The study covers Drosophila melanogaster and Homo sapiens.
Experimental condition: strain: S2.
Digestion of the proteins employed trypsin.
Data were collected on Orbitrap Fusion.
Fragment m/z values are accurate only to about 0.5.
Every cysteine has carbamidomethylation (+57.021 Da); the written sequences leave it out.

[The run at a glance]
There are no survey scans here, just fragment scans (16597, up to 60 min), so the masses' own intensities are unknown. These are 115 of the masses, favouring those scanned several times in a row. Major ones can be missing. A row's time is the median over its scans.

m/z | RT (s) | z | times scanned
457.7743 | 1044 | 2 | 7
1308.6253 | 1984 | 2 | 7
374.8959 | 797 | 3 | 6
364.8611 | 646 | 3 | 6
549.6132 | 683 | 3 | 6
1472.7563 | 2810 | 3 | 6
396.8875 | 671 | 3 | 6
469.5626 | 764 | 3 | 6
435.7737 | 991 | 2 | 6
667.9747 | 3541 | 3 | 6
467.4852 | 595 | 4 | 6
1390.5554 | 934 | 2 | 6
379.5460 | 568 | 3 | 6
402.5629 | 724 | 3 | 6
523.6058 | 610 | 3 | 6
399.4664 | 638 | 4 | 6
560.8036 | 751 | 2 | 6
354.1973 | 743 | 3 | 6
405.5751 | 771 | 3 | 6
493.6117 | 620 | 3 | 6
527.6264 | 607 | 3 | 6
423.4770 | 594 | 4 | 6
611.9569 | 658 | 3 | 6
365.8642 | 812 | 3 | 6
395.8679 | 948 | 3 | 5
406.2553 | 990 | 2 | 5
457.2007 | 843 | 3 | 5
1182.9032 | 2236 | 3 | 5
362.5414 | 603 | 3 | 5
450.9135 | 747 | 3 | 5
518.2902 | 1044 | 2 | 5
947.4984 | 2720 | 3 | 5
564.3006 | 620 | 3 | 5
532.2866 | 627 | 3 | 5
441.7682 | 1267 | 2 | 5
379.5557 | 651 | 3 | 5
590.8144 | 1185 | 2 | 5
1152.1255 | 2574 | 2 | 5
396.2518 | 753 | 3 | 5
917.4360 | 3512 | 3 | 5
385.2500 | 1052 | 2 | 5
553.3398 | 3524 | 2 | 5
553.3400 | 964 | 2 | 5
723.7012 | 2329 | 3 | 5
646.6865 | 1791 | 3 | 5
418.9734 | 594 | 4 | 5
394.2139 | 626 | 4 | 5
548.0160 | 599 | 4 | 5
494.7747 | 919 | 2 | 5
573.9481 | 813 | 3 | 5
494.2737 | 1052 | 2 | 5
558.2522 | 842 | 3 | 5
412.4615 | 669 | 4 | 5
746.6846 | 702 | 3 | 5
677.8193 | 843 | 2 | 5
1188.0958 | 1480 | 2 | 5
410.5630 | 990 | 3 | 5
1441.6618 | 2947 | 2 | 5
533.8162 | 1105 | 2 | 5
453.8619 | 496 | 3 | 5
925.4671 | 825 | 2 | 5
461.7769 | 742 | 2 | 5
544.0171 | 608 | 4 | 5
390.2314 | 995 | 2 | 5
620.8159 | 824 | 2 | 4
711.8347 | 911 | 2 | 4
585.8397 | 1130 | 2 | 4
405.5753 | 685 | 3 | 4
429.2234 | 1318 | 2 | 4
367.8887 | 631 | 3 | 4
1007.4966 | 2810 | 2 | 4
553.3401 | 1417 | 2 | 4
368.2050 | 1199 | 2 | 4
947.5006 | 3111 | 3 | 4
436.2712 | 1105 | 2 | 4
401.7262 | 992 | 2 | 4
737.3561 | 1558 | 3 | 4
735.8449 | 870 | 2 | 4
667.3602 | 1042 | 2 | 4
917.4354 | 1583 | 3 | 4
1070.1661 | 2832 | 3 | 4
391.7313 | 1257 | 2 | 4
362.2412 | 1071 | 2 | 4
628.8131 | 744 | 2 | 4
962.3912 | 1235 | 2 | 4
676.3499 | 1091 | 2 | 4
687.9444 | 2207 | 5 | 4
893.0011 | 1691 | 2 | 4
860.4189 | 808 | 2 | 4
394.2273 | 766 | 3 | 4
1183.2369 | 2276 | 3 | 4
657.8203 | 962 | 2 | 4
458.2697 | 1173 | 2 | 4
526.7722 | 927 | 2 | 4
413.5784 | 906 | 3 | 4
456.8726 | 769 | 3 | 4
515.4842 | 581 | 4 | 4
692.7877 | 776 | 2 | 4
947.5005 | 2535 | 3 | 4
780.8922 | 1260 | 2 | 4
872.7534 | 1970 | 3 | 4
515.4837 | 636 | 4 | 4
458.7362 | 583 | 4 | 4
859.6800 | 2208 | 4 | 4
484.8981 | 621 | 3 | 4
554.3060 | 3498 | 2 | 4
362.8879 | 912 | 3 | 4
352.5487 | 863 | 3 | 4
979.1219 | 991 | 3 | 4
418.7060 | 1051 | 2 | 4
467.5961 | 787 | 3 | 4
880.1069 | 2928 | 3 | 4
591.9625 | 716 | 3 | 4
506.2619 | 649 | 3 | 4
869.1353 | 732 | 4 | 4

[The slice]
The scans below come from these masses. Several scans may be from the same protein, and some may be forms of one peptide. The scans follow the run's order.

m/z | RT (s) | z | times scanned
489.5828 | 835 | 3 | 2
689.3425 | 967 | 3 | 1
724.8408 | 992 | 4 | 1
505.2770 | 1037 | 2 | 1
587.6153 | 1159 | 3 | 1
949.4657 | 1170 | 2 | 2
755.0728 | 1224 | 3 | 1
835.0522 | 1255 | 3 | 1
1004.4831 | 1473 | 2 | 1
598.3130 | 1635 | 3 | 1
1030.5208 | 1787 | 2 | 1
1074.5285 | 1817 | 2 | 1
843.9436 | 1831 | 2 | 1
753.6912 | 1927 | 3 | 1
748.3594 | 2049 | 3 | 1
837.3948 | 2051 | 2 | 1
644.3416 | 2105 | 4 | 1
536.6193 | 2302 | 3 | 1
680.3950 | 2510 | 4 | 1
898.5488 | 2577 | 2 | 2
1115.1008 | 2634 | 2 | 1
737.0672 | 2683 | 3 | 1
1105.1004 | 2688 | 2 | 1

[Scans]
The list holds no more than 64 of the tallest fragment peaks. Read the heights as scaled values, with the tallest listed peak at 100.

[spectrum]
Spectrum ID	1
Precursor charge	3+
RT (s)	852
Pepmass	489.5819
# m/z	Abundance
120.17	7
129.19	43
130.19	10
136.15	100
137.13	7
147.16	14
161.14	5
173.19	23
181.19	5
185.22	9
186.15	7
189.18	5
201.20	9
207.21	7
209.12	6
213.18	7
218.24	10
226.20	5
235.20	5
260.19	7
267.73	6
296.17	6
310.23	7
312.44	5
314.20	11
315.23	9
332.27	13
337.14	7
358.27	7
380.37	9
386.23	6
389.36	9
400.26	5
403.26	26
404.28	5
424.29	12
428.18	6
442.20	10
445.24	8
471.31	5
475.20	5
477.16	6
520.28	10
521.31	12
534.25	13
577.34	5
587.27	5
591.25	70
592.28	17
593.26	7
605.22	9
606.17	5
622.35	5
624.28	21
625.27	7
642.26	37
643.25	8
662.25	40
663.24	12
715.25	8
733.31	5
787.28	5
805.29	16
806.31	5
Peak identities: 147.16 (y1 +K); 218.24 (y2 +A); 332.27 (y3 +N); 403.26 (y4 +A); 534.25 (y5 +M); 591.25 (y6 +G); 662.25 (y7 +A); 521.31 (y10 2+ +DTY); 201.20 (b2 +SL); 642.26 (b6); 805.29 (b7 +Y); 129.19 (y1-H2O); 314.20 (y3-H2O); 386.23 (y4-NH3); 624.28 (b6-H2O); 173.19 (a2); 136.15 (imm Y); 404.28 (y4 isotope); 592.28 (y6 isotope); 625.27 (b6-H2O isotope); 643.25 (b6 isotope); 663.24 (y7 isotope); 806.31 (b7 isotope)
Peptide candidates:
  SLKPDTYAGMANAK, 0.99
Source protein: LD35215p (Dmel\CG2129, Q9W3J4)

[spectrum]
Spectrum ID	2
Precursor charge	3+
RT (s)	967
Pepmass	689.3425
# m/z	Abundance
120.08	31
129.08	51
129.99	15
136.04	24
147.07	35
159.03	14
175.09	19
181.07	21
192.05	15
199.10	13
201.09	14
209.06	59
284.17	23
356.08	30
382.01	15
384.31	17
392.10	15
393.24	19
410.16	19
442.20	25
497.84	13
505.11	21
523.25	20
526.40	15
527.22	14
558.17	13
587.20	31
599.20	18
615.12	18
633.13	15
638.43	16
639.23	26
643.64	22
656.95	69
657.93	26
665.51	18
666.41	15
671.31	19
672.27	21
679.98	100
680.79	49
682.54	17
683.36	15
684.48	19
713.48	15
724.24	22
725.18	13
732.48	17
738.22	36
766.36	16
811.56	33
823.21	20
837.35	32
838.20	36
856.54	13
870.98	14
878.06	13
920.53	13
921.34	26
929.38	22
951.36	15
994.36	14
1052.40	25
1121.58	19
Peak identities: 147.07 (y1 +K); 587.20 (y4 +NYY); 724.24 (y5 +H); 823.21 (y6 +V); 951.36 (y7 +Q); 1052.40 (y8 +T); 929.38 (y16 2+); 209.06 (b2 +AH); 356.08 (b3 +F); 558.17 (b11 2+); 672.27 (b13 2+ +QV); 129.08 (y1-H2O); 920.53 (y16-H2O 2+); 639.23 (b6-NH3); 442.20 (b9-H2O 2+); 181.07 (a2); 120.08 (imm F); 136.04 (imm Y); 725.18 (y5 isotope)
Peptide candidates:
  AHFAQTGTSLTQVHNYYK, 0.99
Source protein: SAGA complex subunit Spt7 (Spt7, Q9VX12)

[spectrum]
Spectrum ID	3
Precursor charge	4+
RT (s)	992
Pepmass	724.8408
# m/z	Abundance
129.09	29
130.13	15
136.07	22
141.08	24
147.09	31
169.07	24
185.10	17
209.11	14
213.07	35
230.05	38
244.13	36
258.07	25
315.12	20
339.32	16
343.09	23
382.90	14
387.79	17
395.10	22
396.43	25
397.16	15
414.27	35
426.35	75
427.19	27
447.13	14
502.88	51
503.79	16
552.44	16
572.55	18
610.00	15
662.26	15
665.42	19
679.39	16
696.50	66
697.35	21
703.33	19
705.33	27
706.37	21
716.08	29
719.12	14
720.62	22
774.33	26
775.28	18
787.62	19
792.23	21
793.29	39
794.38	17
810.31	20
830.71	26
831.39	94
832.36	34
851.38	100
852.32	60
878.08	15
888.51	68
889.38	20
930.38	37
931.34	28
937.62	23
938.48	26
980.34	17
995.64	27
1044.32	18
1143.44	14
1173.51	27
Peak identities: 147.09 (y1 +K); 343.09 (y3 +PV); 414.27 (y4 +A); 851.38 (y8); 426.35 (y8 2+); 980.34 (y9 +E); 1143.44 (y10 +Y); 572.55 (y10 2+); 665.42 (y12 2+ +AD); 787.62 (y14 2+ +ED); 831.39 (y15 2+ +S); 888.51 (y16 2+ +D); 995.64 (y18 2+ +DV); 1044.32 (y19 2+ +P); 696.50 (y19 3+); 810.31 (b7); 662.26 (b12 2+); 129.09 (y1-H2O); 705.33 (b6-H2O); 793.29 (b7-NH3); 720.62 (precursor-H2O 4+); 136.07 (imm Y); 794.38 (b7-NH3 isotope); 852.32 (y8 isotope)
Peptide candidates:
  QHKDTLSPDVDSEDADYEPPKDAPVK, 0.99
Source protein: LD35215p (Dmel\CG2129, Q9W3J4)

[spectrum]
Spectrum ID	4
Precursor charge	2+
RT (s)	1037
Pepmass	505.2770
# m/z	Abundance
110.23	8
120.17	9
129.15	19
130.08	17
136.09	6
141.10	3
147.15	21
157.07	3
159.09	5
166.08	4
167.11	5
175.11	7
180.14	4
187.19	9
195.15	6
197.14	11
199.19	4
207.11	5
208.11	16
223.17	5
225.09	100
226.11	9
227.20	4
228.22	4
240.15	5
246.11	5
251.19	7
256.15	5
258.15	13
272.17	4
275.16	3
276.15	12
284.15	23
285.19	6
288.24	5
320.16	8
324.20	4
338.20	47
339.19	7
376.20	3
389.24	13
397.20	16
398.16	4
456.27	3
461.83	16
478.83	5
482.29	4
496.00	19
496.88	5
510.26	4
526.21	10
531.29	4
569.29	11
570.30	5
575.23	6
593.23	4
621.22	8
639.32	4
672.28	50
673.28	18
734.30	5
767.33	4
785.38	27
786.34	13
Peak identities: 147.15 (y1 +K); 276.15 (y2 +E); 389.24 (y3 +I); 575.23 (y4 +W); 672.28 (y5 +P); 785.38 (y6 +L); 461.83 (y7 2+ +H); 225.09 (b2 +SH); 338.20 (b3 +L); 621.22 (b5 +PW); 734.30 (b6 +I); 129.15 (y1-H2O); 258.15 (y2-H2O); 207.11 (b2-H2O); 208.11 (b2-NH3); 320.16 (b3-H2O); 197.14 (a2); 159.09 (imm W); 673.28 (y5 isotope); 786.34 (y6 isotope)
Peptide candidates:
  SHLPWIEK, 0.99
Source protein: Replication factor C subunit 2 (RfC4, P53034)

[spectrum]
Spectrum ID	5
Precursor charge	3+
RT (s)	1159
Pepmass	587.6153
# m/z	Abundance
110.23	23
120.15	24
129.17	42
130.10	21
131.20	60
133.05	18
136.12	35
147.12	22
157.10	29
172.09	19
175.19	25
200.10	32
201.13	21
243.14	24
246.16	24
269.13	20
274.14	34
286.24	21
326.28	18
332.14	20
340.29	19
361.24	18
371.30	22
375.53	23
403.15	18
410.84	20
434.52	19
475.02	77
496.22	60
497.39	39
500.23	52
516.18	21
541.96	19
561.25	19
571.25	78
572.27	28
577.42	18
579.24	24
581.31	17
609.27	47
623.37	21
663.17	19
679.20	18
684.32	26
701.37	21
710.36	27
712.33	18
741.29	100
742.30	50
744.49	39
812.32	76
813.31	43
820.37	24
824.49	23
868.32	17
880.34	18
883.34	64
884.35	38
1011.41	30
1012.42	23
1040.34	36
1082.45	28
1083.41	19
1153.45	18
Peak identities: 500.23 (y4); 571.25 (y5 +A); 286.24 (y5 2+); 684.32 (y6 +L); 741.29 (y7 +G); 371.30 (y7 2+); 812.32 (y8 +A); 883.34 (y9 +A); 1011.41 (y10 +Q); 1082.45 (y11 +A); 541.96 (y11 2+); 623.37 (y12 2+ +Y); 744.49 (y15 2+ +GNA); 824.49 (y16 2+ +C); 274.14 (b2 +LC); 516.18 (b5 +GNA); 679.20 (b6 +Y); 475.02 (b9 2+ +AQA); 136.12 (imm Y); 572.27 (y5 isotope); 742.30 (y7 isotope); 813.31 (y8 isotope); 884.35 (y9 isotope); 1012.42 (y10 isotope); 1083.41 (y11 isotope)
Peptide candidates:
  LCGNAYAQAAGLAGHMR, 0.99
Source protein: LD35215p (Dmel\CG2129, Q9W3J4)

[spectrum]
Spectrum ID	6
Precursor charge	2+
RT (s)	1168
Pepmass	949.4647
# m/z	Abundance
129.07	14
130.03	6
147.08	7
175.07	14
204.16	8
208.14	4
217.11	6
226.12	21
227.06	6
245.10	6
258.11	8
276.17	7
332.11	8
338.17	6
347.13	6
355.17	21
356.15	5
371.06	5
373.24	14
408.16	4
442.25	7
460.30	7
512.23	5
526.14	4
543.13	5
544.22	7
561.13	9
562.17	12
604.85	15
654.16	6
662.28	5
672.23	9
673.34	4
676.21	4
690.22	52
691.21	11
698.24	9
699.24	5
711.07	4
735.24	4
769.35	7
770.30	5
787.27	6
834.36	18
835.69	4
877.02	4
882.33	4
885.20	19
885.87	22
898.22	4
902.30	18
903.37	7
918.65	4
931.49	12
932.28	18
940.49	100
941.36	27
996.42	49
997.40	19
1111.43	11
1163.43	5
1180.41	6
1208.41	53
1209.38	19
Peak identities: 175.07 (y1 +R); 338.17 (y2 +Y); 512.23 (y4 +SS); 698.24 (y6 +SV); 882.33 (y8 +LA); 996.42 (y9 +N); 1111.43 (y10 +N(deam)); 1208.41 (y11 +P); 604.85 (y11 2+); 885.87 (y16 2+); 226.12 (b2 +KP); 373.24 (b3 +F); 460.30 (b4 +S); 561.13 (b5 +T); 690.22 (b6 +E); 787.27 (b7 +P); 902.30 (b8 +N(deam)); 408.16 (y3-NH3); 208.14 (b2-H2O); 355.17 (b3-H2O); 543.13 (b5-H2O); 544.22 (b5-NH3); 672.23 (b6-H2O); 662.28 (a6); 940.49 (precursor-H2O 2+); 691.21 (b6 isotope); 699.24 (y6 isotope); 903.37 (b8 isotope); 997.40 (y9 isotope); 1209.38 (y11 isotope)
Peptide candidates:
  KPFSTEPN(deam)NLASVSSYR, 0.90
  KPFSTEPNN(deam)LASVSSYR, 0.10
Same sequence; the site is what is uncertain.
Source protein: Large ribosomal subunit protein eL28 (RpL28, Q9VZS5)

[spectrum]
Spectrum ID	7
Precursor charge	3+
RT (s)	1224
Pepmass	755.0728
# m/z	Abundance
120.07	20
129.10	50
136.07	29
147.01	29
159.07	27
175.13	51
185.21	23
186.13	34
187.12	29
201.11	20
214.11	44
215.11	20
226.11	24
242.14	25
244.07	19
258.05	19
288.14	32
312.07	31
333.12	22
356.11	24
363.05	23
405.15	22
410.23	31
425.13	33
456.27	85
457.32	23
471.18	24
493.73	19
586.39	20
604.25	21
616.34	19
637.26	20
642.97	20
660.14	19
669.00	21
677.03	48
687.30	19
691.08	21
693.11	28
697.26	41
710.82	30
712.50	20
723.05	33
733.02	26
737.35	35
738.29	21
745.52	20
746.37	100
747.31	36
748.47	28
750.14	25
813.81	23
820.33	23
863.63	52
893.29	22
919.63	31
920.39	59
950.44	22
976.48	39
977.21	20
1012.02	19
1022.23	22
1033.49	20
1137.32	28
Peak identities: 175.13 (y1 +R); 288.14 (y2 +L); 456.27 (y4 +PA); 813.81 (y15 2+); 863.63 (y16 2+ +V); 920.39 (y17 2+ +I); 976.48 (y18 2+ +L); 312.07 (b3 +SSH); 425.13 (b4 +L); 637.26 (b6 +IV); 147.01 (a2); 697.26 (y19 3+ or b20 3+); 457.32 (y4 isotope)
Peptide candidates:
  SSHLIVMAATNRPNSIDPALR, 0.99
Source protein: Transitional endoplasmic reticulum ATPase TER94 (TER94, Q7KN62)

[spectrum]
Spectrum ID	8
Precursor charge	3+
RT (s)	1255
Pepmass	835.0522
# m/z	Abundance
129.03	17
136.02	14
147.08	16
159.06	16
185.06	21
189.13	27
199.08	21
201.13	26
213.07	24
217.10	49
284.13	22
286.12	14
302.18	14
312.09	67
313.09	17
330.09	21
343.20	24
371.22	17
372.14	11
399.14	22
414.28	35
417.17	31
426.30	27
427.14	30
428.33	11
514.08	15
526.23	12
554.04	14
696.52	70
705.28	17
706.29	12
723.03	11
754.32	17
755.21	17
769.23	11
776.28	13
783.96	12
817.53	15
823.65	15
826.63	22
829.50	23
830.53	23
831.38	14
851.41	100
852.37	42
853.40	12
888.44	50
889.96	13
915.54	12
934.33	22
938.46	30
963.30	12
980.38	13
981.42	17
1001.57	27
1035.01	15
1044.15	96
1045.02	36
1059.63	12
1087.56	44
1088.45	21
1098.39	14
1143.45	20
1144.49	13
Relative to scan 3, this peptide measures about 393.20 Da lighter. The peaks in common include that scan's y4, y8, y8 2+, y9, y10, y16 2+, y19 2+ and y19 3+. Shifted by that mass: scan 3's b7 to 417.17 (b4 here).
Peak identities: 147.08 (y1 +K); 343.20 (y3 +PV); 414.28 (y4 +A); 754.32 (y7 +PKD); 851.41 (y8 +P); 426.30 (y8 2+); 980.38 (y9 +E); 1143.45 (y10 +Y); 723.03 (y13 2+ +DAD); 888.44 (y16 2+ +DSE); 1044.15 (y19 2+ +PDV); 696.52 (y19 3+); 1087.56 (y20 2+ +S); 217.10 (b2 +DT); 330.09 (b3 +L); 417.17 (b4 +S); 514.08 (b5 +P); 129.03 (y1-H2O); 199.08 (b2-H2O); 312.09 (b3-H2O); 399.14 (b4-H2O); 189.13 (a2); 302.18 (a3); 136.02 (imm Y); 852.37 (y8 isotope); 1144.49 (y10 isotope)
Peptide candidates:
  DTLSPDVDSEDADYEPPKDAPVK, 0.99
Source protein: LD35215p (Dmel\CG2129, Q9W3J4)

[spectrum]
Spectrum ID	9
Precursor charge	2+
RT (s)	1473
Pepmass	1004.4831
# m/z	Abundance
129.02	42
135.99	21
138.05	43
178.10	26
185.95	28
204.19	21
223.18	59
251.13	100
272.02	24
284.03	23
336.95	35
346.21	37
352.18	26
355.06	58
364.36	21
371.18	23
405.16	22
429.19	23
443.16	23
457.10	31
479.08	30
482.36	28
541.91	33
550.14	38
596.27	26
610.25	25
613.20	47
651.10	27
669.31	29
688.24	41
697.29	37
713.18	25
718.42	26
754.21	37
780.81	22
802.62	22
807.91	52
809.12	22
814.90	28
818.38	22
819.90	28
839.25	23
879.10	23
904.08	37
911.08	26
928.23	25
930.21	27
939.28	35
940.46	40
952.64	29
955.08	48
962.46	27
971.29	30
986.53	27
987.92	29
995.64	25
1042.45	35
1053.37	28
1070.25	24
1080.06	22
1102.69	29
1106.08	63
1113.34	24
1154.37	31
Peak identities: 971.29 (y8); 1042.45 (y9 +A); 251.13 (b2 +HI); 479.08 (b4 +LD); 550.14 (b5 +A); 697.29 (b6 +F); 754.21 (b7 +G); 346.21 (b3-H2O); 223.18 (a2); 669.31 (a6); 995.64 (precursor-H2O 2+); 135.99 (imm Y)
Peptide candidates:
  HILDAFGPDAYPAYQSSR, 0.99
Source protein: DNA ligase (DNAlig3, Q9VG84)

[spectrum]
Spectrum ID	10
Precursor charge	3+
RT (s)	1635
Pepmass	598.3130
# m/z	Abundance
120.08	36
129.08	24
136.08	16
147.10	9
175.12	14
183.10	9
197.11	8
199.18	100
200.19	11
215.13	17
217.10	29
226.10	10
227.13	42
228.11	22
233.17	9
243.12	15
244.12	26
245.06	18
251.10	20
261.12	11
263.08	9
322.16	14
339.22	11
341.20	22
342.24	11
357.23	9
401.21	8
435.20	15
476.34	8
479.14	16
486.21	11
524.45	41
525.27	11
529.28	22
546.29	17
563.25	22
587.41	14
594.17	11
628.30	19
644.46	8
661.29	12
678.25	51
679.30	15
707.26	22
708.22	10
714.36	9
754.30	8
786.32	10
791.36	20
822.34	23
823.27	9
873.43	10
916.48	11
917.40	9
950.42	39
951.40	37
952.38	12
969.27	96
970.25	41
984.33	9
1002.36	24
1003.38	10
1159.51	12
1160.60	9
Peak identities: 175.12 (y1 +R); 322.16 (y2 +F); 435.20 (y3 +L); 563.25 (y4 +Q); 678.25 (y5 +D); 791.36 (y6 +I); 226.10 (b2 +KP); 339.22 (b3 +L); 486.21 (b4 +F); 786.32 (b7 +QGD); 873.43 (b8 +S); 1002.36 (b9 +E); 546.29 (y4-NH3); 661.29 (y5-NH3); 120.08 (imm F); 679.30 (y5 isotope); 1003.38 (b9 isotope)
Peptide candidates:
  KPLFQGDSEIDQLFR, 0.99
Source protein: Cyclin-dependent kinase 1 (Cdk1, P23572)

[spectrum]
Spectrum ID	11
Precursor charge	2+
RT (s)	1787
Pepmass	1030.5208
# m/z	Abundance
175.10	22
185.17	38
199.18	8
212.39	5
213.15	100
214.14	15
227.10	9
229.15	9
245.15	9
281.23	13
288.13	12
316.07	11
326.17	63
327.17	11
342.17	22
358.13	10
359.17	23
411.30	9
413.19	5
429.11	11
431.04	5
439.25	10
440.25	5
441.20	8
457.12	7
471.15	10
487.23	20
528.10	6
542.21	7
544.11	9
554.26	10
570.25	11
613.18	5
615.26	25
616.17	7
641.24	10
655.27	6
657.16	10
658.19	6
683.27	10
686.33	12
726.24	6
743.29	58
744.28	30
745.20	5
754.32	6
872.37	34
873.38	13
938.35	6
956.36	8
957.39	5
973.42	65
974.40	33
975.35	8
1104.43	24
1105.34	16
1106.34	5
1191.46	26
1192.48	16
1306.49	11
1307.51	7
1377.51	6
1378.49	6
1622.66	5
Peak identities: 175.10 (y1 +R); 288.13 (y2 +L); 359.17 (y3 +A); 487.23 (y4 +Q); 615.26 (y5 +Q); 686.33 (y6 +A); 743.29 (y7 +G); 872.37 (y8 +E); 973.42 (y9 +T); 1104.43 (y10 +M); 1191.46 (y11 +S); 1306.49 (y12 +D); 1377.51 (y13 +A); 213.15 (b2 +IV); 326.17 (b3 +I); 439.25 (b4 +L); 554.26 (b5 +D); 683.27 (b6 +E); 754.32 (b7 +A); 342.17 (y3-NH3); 938.35 (b9-H2O); 185.17 (a2); 411.30 (a4); 655.27 (a6); 956.36 (b9 or y9-NH3); 616.17 (y5 isotope); 744.28 (y7 isotope); 873.38 (y8 isotope); 974.40 (y9 isotope); 1105.34 (y10 isotope); 1192.48 (y11 isotope); 1307.51 (y12 isotope); 1378.49 (y13 isotope)
Peptide candidates:
  IVILDEADSMTEGAQQALR, 0.99
Source protein: Replication factor C subunit 2 (RfC4, P53034)

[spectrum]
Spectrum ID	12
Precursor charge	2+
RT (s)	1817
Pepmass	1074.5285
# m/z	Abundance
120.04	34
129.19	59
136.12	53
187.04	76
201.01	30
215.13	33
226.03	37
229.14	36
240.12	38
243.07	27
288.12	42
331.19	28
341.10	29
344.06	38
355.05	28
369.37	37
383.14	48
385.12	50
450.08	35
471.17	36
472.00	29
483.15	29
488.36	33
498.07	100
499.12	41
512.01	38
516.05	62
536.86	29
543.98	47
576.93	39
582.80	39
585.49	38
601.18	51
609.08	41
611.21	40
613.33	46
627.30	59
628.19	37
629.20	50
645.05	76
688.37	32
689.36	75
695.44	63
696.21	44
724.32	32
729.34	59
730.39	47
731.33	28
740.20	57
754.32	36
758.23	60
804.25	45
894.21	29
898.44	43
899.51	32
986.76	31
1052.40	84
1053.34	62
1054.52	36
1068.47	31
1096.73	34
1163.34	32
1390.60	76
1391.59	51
Peak identities: 689.36 (y6); 804.25 (y7 +D); 1052.40 (y9 +TF); 1390.60 (y12 +PQI); 229.14 (b2 +LD); 516.05 (b5 +GET); 629.20 (b6 +L); 758.23 (b7 +E); 498.07 (b5-H2O); 611.21 (b6-H2O); 740.20 (b7-H2O); 201.01 (a2); 120.04 (imm F); 499.12 (b5-H2O isotope); 1053.34 (y9 isotope); 1391.59 (y12 isotope)
Peptide candidates:
  LDGETLEPQITFDLSEQGR, 0.90
Source protein: Nuclear RNA export factor 1 (sbr, Q9U1H9)

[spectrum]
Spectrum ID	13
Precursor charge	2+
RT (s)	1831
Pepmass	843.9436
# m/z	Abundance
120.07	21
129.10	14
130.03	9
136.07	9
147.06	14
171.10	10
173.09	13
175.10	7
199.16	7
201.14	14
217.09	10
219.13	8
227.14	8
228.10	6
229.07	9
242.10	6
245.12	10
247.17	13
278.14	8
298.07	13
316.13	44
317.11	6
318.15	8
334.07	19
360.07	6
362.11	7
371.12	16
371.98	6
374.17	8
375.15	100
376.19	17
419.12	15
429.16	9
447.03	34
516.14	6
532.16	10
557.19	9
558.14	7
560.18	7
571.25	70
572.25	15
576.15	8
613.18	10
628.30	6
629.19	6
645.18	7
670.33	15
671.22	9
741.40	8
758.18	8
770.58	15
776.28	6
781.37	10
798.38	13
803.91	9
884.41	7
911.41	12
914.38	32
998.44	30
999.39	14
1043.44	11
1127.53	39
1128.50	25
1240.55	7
Peak identities: 147.06 (y1 +K); 278.14 (y2 +M); 375.15 (y3 +P); 571.25 (y5 +PV); 670.33 (y6 +V); 798.38 (y7 +Q); 911.41 (y8 +L); 998.44 (y9 +S); 1127.53 (y10 +E); 1240.55 (y11 +I); 201.14 (b2 +IS); 316.13 (b3 +D); 447.03 (b4 +M); 560.18 (b5 +I); 776.28 (b7 +ES); 129.10 (y1-H2O); 781.37 (y7-NH3); 298.07 (b3-H2O); 429.16 (b4-H2O); 758.18 (b7-H2O); 173.09 (a2); 419.12 (a4); 532.16 (a5); 376.19 (y3 isotope); 572.25 (y5 isotope); 1128.50 (y10 isotope)
Peptide candidates:
  ISDMIESLQVPVPMK, 0.99
Source protein: Integrator complex subunit 7 (defl, Q9VT41)

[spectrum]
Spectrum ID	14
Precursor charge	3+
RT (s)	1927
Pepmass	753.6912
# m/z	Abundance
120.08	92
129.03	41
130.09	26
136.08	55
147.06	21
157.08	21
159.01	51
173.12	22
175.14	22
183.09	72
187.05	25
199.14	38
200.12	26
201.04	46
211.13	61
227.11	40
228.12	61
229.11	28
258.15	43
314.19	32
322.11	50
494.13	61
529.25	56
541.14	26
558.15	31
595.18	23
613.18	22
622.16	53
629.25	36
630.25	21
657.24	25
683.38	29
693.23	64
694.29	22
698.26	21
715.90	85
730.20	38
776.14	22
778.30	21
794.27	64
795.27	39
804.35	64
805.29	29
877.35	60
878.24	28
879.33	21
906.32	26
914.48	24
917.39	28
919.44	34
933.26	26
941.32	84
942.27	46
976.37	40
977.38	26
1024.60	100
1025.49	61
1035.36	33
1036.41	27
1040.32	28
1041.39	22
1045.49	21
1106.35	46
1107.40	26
Peak identities: 175.14 (y1 +R); 322.11 (y2 +M(ox)); 494.13 (y4 +GD); 622.16 (y5 +Q); 693.23 (y6 +A); 794.27 (y7 +T); 941.32 (y8 +F); 1040.32 (y9 +V); 613.18 (y11 2+ +AI); 228.12 (b2 +LN); 906.32 (b8); 1035.36 (b9 +E); 1106.35 (b10 +A); 157.08 (y1-H2O); 120.08 (imm F); 136.08 (imm Y); 694.29 (y6 isotope); 795.27 (y7 isotope); 942.27 (y8 isotope); 1036.41 (b9 isotope); 1041.39 (y9 isotope); 1107.40 (b10 isotope)
Peptide candidates:
  LNYTEDGLEAIVFTAQGDM(ox)R, 0.99
Source protein: Replication factor C subunit 2 (RfC4, P53034)

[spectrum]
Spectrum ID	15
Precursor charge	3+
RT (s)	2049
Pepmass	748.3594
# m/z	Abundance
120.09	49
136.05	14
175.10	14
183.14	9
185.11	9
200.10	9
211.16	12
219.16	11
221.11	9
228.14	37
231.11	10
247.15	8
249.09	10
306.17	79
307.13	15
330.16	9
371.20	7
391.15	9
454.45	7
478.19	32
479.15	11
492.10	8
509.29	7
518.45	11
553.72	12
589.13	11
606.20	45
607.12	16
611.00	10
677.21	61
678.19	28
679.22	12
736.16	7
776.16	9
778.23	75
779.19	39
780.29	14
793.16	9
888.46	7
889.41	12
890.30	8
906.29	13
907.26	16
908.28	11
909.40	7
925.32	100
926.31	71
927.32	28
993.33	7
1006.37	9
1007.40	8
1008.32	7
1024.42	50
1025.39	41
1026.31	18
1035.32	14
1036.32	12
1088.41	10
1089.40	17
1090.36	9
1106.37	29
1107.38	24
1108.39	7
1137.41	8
Compared with scan 14, the neutral mass is about 16.00 Da lighter. The peaks in common include scan 14's b2, b8, b9, b10 and y1. Shifted by that mass: scan 14's y2 to 306.17, y4 to 478.19, y5 to 606.20, y6 to 677.21, y7 to 778.23.
Peak identities: 175.10 (y1 +R); 306.17 (y2 +M); 478.19 (y4 +GD); 606.20 (y5 +Q); 677.21 (y6 +A); 778.23 (y7 +T); 925.32 (y8 +F); 1024.42 (y9 +V); 1137.41 (y10 +I); 228.14 (b2 +LN); 391.15 (b3 +Y); 492.10 (b4 +T); 736.16 (b6 +ED); 793.16 (b7 +G); 906.29 (b8 +L); 1035.32 (b9 +E); 1106.37 (b10 +A); 553.72 (b10 2+); 907.26 (y8-H2O); 1006.37 (y9-H2O); 776.16 (b7-NH3); 888.46 (b8-H2O); 889.41 (b8-NH3); 1088.41 (b10-H2O); 1089.40 (b10-NH3); 200.10 (a2); 120.09 (imm F); 136.05 (imm Y); 479.15 (y4 isotope); 607.12 (y5 isotope); 678.19 (y6 isotope); 779.19 (y7 isotope); 890.30 (b8-NH3 isotope); 908.28 (y8-H2O isotope); 926.31 (y8 isotope); 1025.39 (y9 isotope); 1090.36 (b10-NH3 isotope); 1107.38 (b10 isotope)
Peptide candidates:
  LNYTEDGLEAIVFTAQGDMR, 0.99
Source protein: Replication factor C subunit 2 (RfC4, P53034)

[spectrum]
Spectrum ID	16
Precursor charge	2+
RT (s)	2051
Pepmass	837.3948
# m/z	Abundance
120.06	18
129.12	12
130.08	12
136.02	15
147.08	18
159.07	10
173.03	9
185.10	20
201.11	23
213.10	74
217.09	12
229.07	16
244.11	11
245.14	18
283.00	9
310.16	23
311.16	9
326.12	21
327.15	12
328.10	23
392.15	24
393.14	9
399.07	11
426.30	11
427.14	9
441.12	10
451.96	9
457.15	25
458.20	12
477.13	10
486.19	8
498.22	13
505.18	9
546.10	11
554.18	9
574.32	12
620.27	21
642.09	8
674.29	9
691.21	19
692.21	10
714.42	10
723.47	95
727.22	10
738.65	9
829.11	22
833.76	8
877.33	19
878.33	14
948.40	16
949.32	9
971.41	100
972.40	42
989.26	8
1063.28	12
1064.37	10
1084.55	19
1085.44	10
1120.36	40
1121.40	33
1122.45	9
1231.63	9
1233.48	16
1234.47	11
Peak identities: 147.08 (y1 +K); 310.16 (y2 +Y); 457.15 (y3 +F); 620.27 (y4 +Y); 691.21 (y5 +A); 877.33 (y6 +W); 948.40 (y7 +A); 1063.28 (y8 +D); 1120.36 (y9 +G); 1233.48 (y10 +L); 723.47 (y12 2+ +PD); 229.07 (b2 +ID); 326.12 (b3 +P); 441.12 (b4 +D); 554.18 (b5 +L); 129.12 (y1-H2O); 674.29 (y5-NH3); 201.11 (a2); 120.06 (imm F); 136.02 (imm Y); 159.07 (imm W); 692.21 (y5 isotope); 878.33 (y6 isotope); 949.32 (y7 isotope); 1064.37 (y8 isotope); 1121.40 (y9 isotope); 1234.47 (y10 isotope)
Peptide candidates:
  IDPDLGDAWAYFYK, 0.99
Source protein: Pre-mRNA-processing factor 6 (Prp6, Q9VVU6)

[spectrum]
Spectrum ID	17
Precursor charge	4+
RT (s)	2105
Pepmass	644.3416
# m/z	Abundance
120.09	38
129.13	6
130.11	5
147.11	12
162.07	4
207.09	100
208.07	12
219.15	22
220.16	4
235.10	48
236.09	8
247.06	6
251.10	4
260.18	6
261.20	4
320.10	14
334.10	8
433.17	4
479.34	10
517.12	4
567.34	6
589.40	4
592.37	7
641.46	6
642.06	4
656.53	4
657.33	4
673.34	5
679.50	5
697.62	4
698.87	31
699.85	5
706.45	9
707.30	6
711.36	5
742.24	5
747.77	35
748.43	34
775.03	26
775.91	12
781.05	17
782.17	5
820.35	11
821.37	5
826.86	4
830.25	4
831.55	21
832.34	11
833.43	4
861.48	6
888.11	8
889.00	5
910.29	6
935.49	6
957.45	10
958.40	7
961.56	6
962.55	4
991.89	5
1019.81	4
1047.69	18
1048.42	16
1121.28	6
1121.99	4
Peak identities: 147.11 (y1 +K); 260.18 (y2 +L); 673.34 (y6); 820.35 (y7 +F); 957.45 (y8 +H); 479.34 (y8 2+); 706.45 (y12 2+); 775.03 (y13 2+ +H); 831.55 (y14 2+ +L); 888.11 (y15 2+ +L); 961.56 (y16 2+ +F); 1047.69 (y18 2+ +GD); 698.87 (y18 3+); 1121.28 (y19 2+ +F); 747.77 (y19 3+); 781.05 (y20 3+ +V); 235.10 (b2 +SF); 334.10 (b3 +V); 129.13 (y1-H2O); 207.09 (a2); 120.09 (imm F); 821.37 (y7 isotope); 958.40 (y8 isotope)
Peptide candidates:
  SFVFGDFLLHVQNIHFENGLLK, 0.99
Source protein: LD35215p (Dmel\CG2129, Q9W3J4)

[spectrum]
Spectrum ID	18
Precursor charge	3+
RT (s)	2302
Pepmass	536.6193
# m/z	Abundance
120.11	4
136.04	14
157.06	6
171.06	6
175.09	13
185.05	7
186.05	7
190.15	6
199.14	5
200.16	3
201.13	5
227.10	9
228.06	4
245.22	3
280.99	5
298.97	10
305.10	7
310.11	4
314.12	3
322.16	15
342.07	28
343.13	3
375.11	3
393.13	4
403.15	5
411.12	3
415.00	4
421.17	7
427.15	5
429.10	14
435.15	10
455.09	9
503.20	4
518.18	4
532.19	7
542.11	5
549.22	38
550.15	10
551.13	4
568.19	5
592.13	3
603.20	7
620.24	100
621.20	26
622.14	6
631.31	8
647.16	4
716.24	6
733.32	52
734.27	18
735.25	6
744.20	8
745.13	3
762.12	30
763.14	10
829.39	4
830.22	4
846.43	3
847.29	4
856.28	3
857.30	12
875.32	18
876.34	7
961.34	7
Peak identities: 175.09 (y1 +R); 322.16 (y2 +F); 435.15 (y3 +I); 549.22 (y4 +N); 620.24 (y5 +A); 733.32 (y6 +I); 846.43 (y7 +I); 171.06 (b2 +LG); 421.17 (b4 +YS); 518.18 (b5 +P); 647.16 (b6 +E); 762.12 (b7 +D); 875.32 (b8 +I); 157.06 (y1-H2O); 305.10 (y2-NH3); 532.19 (y4-NH3); 603.20 (y5-NH3); 403.15 (b4-H2O); 744.20 (b7-H2O); 857.30 (b8-H2O); 429.10 (b8-H2O 2+); 393.13 (a4); 120.11 (imm F); 136.04 (imm Y); 550.15 (y4 isotope); 621.20 (y5 isotope); 734.27 (y6 isotope); 745.13 (b7-H2O isotope); 763.14 (b7 isotope); 876.34 (b8 isotope)
Peptide candidates:
  LGYSPEDIIANIFR, 0.99
Source protein: Replication factor C subunit 2 (RfC4, P53034)

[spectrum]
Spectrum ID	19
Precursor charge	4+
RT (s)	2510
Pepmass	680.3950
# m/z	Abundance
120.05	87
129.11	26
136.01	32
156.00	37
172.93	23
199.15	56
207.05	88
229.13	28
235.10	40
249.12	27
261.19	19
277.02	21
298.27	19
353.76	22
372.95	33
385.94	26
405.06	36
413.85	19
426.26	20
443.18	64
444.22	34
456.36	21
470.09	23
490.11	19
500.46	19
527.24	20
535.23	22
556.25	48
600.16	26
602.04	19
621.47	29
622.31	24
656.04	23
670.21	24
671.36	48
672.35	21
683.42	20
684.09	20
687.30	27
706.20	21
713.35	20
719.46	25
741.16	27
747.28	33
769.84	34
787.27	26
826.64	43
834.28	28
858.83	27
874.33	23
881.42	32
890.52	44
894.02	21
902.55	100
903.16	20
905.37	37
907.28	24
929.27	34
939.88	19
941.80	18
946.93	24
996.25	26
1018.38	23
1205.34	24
Peak identities: 156.00 (y1 +H); 207.05 (y3 2+ +EK); 684.09 (y12 2+); 719.46 (y13 2+ +A); 769.84 (y14 2+ +T); 826.64 (y15 2+ +L); 890.52 (y16 2+ +Q); 946.93 (y17 2+ +L); 713.35 (b7); 199.15 (a2)
Peptide candidates:
  IIDGINSLLQLTALLAKLCIAAEKH, 0.90
Source protein: Replication factor C subunit 2 (RfC4, P53034)

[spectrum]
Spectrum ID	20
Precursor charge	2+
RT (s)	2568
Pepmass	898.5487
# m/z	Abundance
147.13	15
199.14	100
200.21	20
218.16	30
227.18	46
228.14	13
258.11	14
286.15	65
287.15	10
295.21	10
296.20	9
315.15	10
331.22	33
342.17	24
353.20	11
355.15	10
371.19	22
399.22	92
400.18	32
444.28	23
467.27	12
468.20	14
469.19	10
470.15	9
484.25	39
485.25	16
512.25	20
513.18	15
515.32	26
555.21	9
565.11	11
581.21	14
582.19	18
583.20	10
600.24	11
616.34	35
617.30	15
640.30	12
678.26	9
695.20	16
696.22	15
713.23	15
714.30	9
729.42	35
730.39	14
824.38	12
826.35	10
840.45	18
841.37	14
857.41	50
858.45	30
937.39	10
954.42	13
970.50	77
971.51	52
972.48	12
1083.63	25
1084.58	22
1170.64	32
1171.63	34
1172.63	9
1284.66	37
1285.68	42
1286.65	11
Peak identities: 147.13 (y1 +K); 218.16 (y2 +A); 331.22 (y3 +L); 444.28 (y4 +L); 515.32 (y5 +A); 616.34 (y6 +T); 729.42 (y7 +L); 857.41 (y8 +Q); 970.50 (y9 +L); 1083.63 (y10 +L); 1170.64 (y11 +S); 1284.66 (y12 +N); 227.18 (b2 +II); 342.17 (b3 +D); 399.22 (b4 +G); 512.25 (b5 +I); 713.23 (b7 +NS); 826.35 (b8 +L); 840.45 (y8-NH3); 199.14 (a2); 371.19 (a4); 484.25 (a5); 400.18 (b4 isotope); 617.30 (y6 isotope); 730.39 (y7 isotope); 858.45 (y8 isotope); 971.51 (y9 isotope); 1084.58 (y10 isotope)
Peptide candidates:
  IIDGINSLLQLTALLAK, 0.99
Source protein: Replication factor C subunit 2 (RfC4, P53034)

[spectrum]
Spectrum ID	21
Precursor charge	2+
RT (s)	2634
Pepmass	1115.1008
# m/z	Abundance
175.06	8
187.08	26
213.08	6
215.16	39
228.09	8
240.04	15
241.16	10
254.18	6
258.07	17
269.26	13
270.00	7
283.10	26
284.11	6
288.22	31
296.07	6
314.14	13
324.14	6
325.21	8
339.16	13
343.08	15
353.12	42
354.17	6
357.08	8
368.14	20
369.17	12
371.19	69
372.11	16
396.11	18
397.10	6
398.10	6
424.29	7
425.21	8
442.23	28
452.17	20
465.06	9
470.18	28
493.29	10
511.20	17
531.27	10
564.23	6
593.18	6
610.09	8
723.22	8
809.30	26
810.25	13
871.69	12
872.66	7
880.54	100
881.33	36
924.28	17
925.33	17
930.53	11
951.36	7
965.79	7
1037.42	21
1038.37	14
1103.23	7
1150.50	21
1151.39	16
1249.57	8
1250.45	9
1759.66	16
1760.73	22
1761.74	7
Peak identities: 175.06 (y1 +R); 288.22 (y2 +L); 531.27 (y4 +QD); 809.30 (y6 +FM); 924.28 (y7 +D); 1037.42 (y8 +L); 1150.50 (y9 +L); 1249.57 (y10 +V); 880.54 (y15 2+); 215.16 (b2 +TL); 314.14 (b3 +V); 371.19 (b4 +G); 470.18 (b5 +V); 270.00 (y2-H2O); 296.07 (b3-H2O); 353.12 (b4-H2O); 452.17 (b5-H2O); 187.08 (a2); 343.08 (a4); 442.23 (a5); 354.17 (b4-H2O isotope); 372.11 (b4 isotope); 810.25 (y6 isotope); 1038.37 (y8 isotope); 1151.39 (y9 isotope)
Peptide candidates:
  TLVGVPGQLDVLLDFMQDLR, 0.99
Source protein: Integrator complex subunit 7 (defl, Q9VT41)

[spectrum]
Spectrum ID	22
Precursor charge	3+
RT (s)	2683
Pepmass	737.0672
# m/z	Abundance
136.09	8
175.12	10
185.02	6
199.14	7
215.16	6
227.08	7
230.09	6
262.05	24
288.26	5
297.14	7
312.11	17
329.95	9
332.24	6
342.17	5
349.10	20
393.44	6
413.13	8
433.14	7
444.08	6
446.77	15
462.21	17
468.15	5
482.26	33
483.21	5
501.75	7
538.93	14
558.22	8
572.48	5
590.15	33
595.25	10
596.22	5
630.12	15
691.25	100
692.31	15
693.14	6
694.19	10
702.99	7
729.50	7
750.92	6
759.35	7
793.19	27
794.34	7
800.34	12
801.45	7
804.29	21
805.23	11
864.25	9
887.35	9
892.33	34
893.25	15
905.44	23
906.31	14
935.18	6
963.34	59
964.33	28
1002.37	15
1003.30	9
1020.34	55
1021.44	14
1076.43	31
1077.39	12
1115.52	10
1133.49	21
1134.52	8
Peak identities: 262.05 (y2 +SR); 349.10 (y3 +S); 462.21 (y4 +L); 590.15 (y5 +Q); 691.25 (y6 +T); 804.29 (y7 +L); 905.44 (y8 +T); 1020.34 (y9 +D); 1133.49 (y10 +I); 694.19 (b6); 793.19 (b7 +V); 892.33 (b8 +V); 446.77 (b8 2+); 963.34 (b9 +A); 482.26 (b9 2+); 1076.43 (b10 +I); 538.93 (b10 2+); 595.25 (b11 2+ +I); 887.35 (y8-H2O); 1002.37 (y9-H2O); 1115.52 (y10-H2O); 558.22 (y10-H2O 2+); 750.92 (b14-H2O 2+); 175.12 (y1 or y3 2+); 692.31 (y6 isotope); 794.34 (b7 isotope); 805.23 (y7 isotope); 893.25 (b8 isotope); 906.31 (y8 isotope); 964.33 (b9 isotope); 1003.30 (y9-H2O isotope); 1021.44 (y9 isotope); 1077.39 (b10 isotope); 1134.52 (y10 isotope)
Peptide candidates:
  YPAQSFVVAIIDTLTQLSSR, 0.99
Source protein: Integrator complex subunit 7 (defl, Q9VT41)

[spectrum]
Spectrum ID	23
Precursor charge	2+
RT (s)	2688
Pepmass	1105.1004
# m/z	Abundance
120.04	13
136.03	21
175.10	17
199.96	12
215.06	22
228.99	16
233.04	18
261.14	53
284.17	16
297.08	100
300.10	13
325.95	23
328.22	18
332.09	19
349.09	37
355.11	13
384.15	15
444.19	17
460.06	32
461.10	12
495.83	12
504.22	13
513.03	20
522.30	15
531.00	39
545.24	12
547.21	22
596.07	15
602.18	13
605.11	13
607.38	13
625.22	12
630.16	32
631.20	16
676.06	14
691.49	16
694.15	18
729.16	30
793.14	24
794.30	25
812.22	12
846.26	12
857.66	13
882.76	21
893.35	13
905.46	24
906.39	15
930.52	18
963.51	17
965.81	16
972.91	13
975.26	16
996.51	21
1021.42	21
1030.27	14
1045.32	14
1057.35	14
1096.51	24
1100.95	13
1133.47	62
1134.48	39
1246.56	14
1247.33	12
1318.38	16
Same neutral mass as scan 22, in a different charge state and at about the same time. The peaks in common include that scan's b6, b7, b9, y3, y6, y8 and y10.
Peak identities: 175.10 (y1 +R); 349.09 (y3 +SS); 691.49 (y6 +TQL); 905.46 (y8 +TL); 1133.47 (y10 +ID); 1246.56 (y11 +I); 975.26 (y18 2+); 261.14 (b2 +YP); 332.09 (b3 +A); 460.06 (b4 +Q); 547.21 (b5 +S); 694.15 (b6 +F); 793.14 (b7 +V); 963.51 (b9 +VA); 444.19 (y4-H2O); 233.04 (a2); 120.04 (imm F); 461.10 (b4 isotope); 906.39 (y8 isotope); 1134.48 (y10 isotope)
Peptide candidates:
  YPAQSFVVAIIDTLTQLSSR, 0.98
Source protein: Integrator complex subunit 7 (defl, Q9VT41)

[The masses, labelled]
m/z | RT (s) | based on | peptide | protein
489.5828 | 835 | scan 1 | SLKPDTYAGMANAK | LD35215p (Q9W3J4)
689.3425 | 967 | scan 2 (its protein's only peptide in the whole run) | AHFAQTGTSLTQVHNYYK | Spt7 (rests on one peptide)
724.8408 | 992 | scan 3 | QHKDTLSPDVDSEDADYEPPKDAPVK | LD35215p (Q9W3J4)
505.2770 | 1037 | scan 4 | SHLPWIEK | RfC4
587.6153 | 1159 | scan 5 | LCGNAYAQAAGLAGHMR | LD35215p (Q9W3J4)
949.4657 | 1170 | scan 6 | KPFSTEPN(deam)NLASVSSYR (site uncertain) | RpL28
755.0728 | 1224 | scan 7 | SSHLIVMAATNRPNSIDPALR | TER94
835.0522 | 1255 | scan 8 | DTLSPDVDSEDADYEPPKDAPVK | LD35215p (Q9W3J4)
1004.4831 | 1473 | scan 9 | HILDAFGPDAYPAYQSSR | DNAlig3
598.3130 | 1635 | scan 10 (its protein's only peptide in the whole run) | KPLFQGDSEIDQLFR | Cdk1 (rests on one peptide)
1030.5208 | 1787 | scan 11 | IVILDEADSMTEGAQQALR | RfC4
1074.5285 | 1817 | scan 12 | LDGETLEPQITFDLSEQGR | sbr
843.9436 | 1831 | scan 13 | ISDMIESLQVPVPMK | defl
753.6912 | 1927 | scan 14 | LNYTEDGLEAIVFTAQGDM(ox)R | RfC4
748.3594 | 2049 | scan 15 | LNYTEDGLEAIVFTAQGDMR | RfC4
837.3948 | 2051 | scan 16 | IDPDLGDAWAYFYK | Prp6
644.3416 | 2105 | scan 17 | SFVFGDFLLHVQNIHFENGLLK | LD35215p (Q9W3J4)
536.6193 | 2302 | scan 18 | LGYSPEDIIANIFR | RfC4
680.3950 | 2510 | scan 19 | IIDGINSLLQLTALLAKLCIAAEKH | RfC4
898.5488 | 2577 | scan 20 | IIDGINSLLQLTALLAK | RfC4
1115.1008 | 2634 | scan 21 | TLVGVPGQLDVLLDFMQDLR | defl
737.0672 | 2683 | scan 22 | YPAQSFVVAIIDTLTQLSSR | defl
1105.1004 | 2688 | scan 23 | YPAQSFVVAIIDTLTQLSSR | defl

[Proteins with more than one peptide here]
- Scans 1, 3, 5, 8 and 17: 5 peptides of LD35215p (Dmel\CG2129, Q9W3J4). These scans cover residues 4-17, 40-61, 203-228 and 440-456 of its 465 residues.
- Scans 4, 11, 14, 15, 18, 19 and 20: 6 peptides of Replication factor C subunit 2 (RfC4, P53034). These scans cover residues 14-21, 117-135, 191-210, 268-281 and 307-331 of its 331 residues.
- Scans 13, 21, 22 and 23: 3 peptides of Integrator complex subunit 7 (defl, Q9VT41). These scans cover residues 182-196 and 227-266 of its 1001 residues.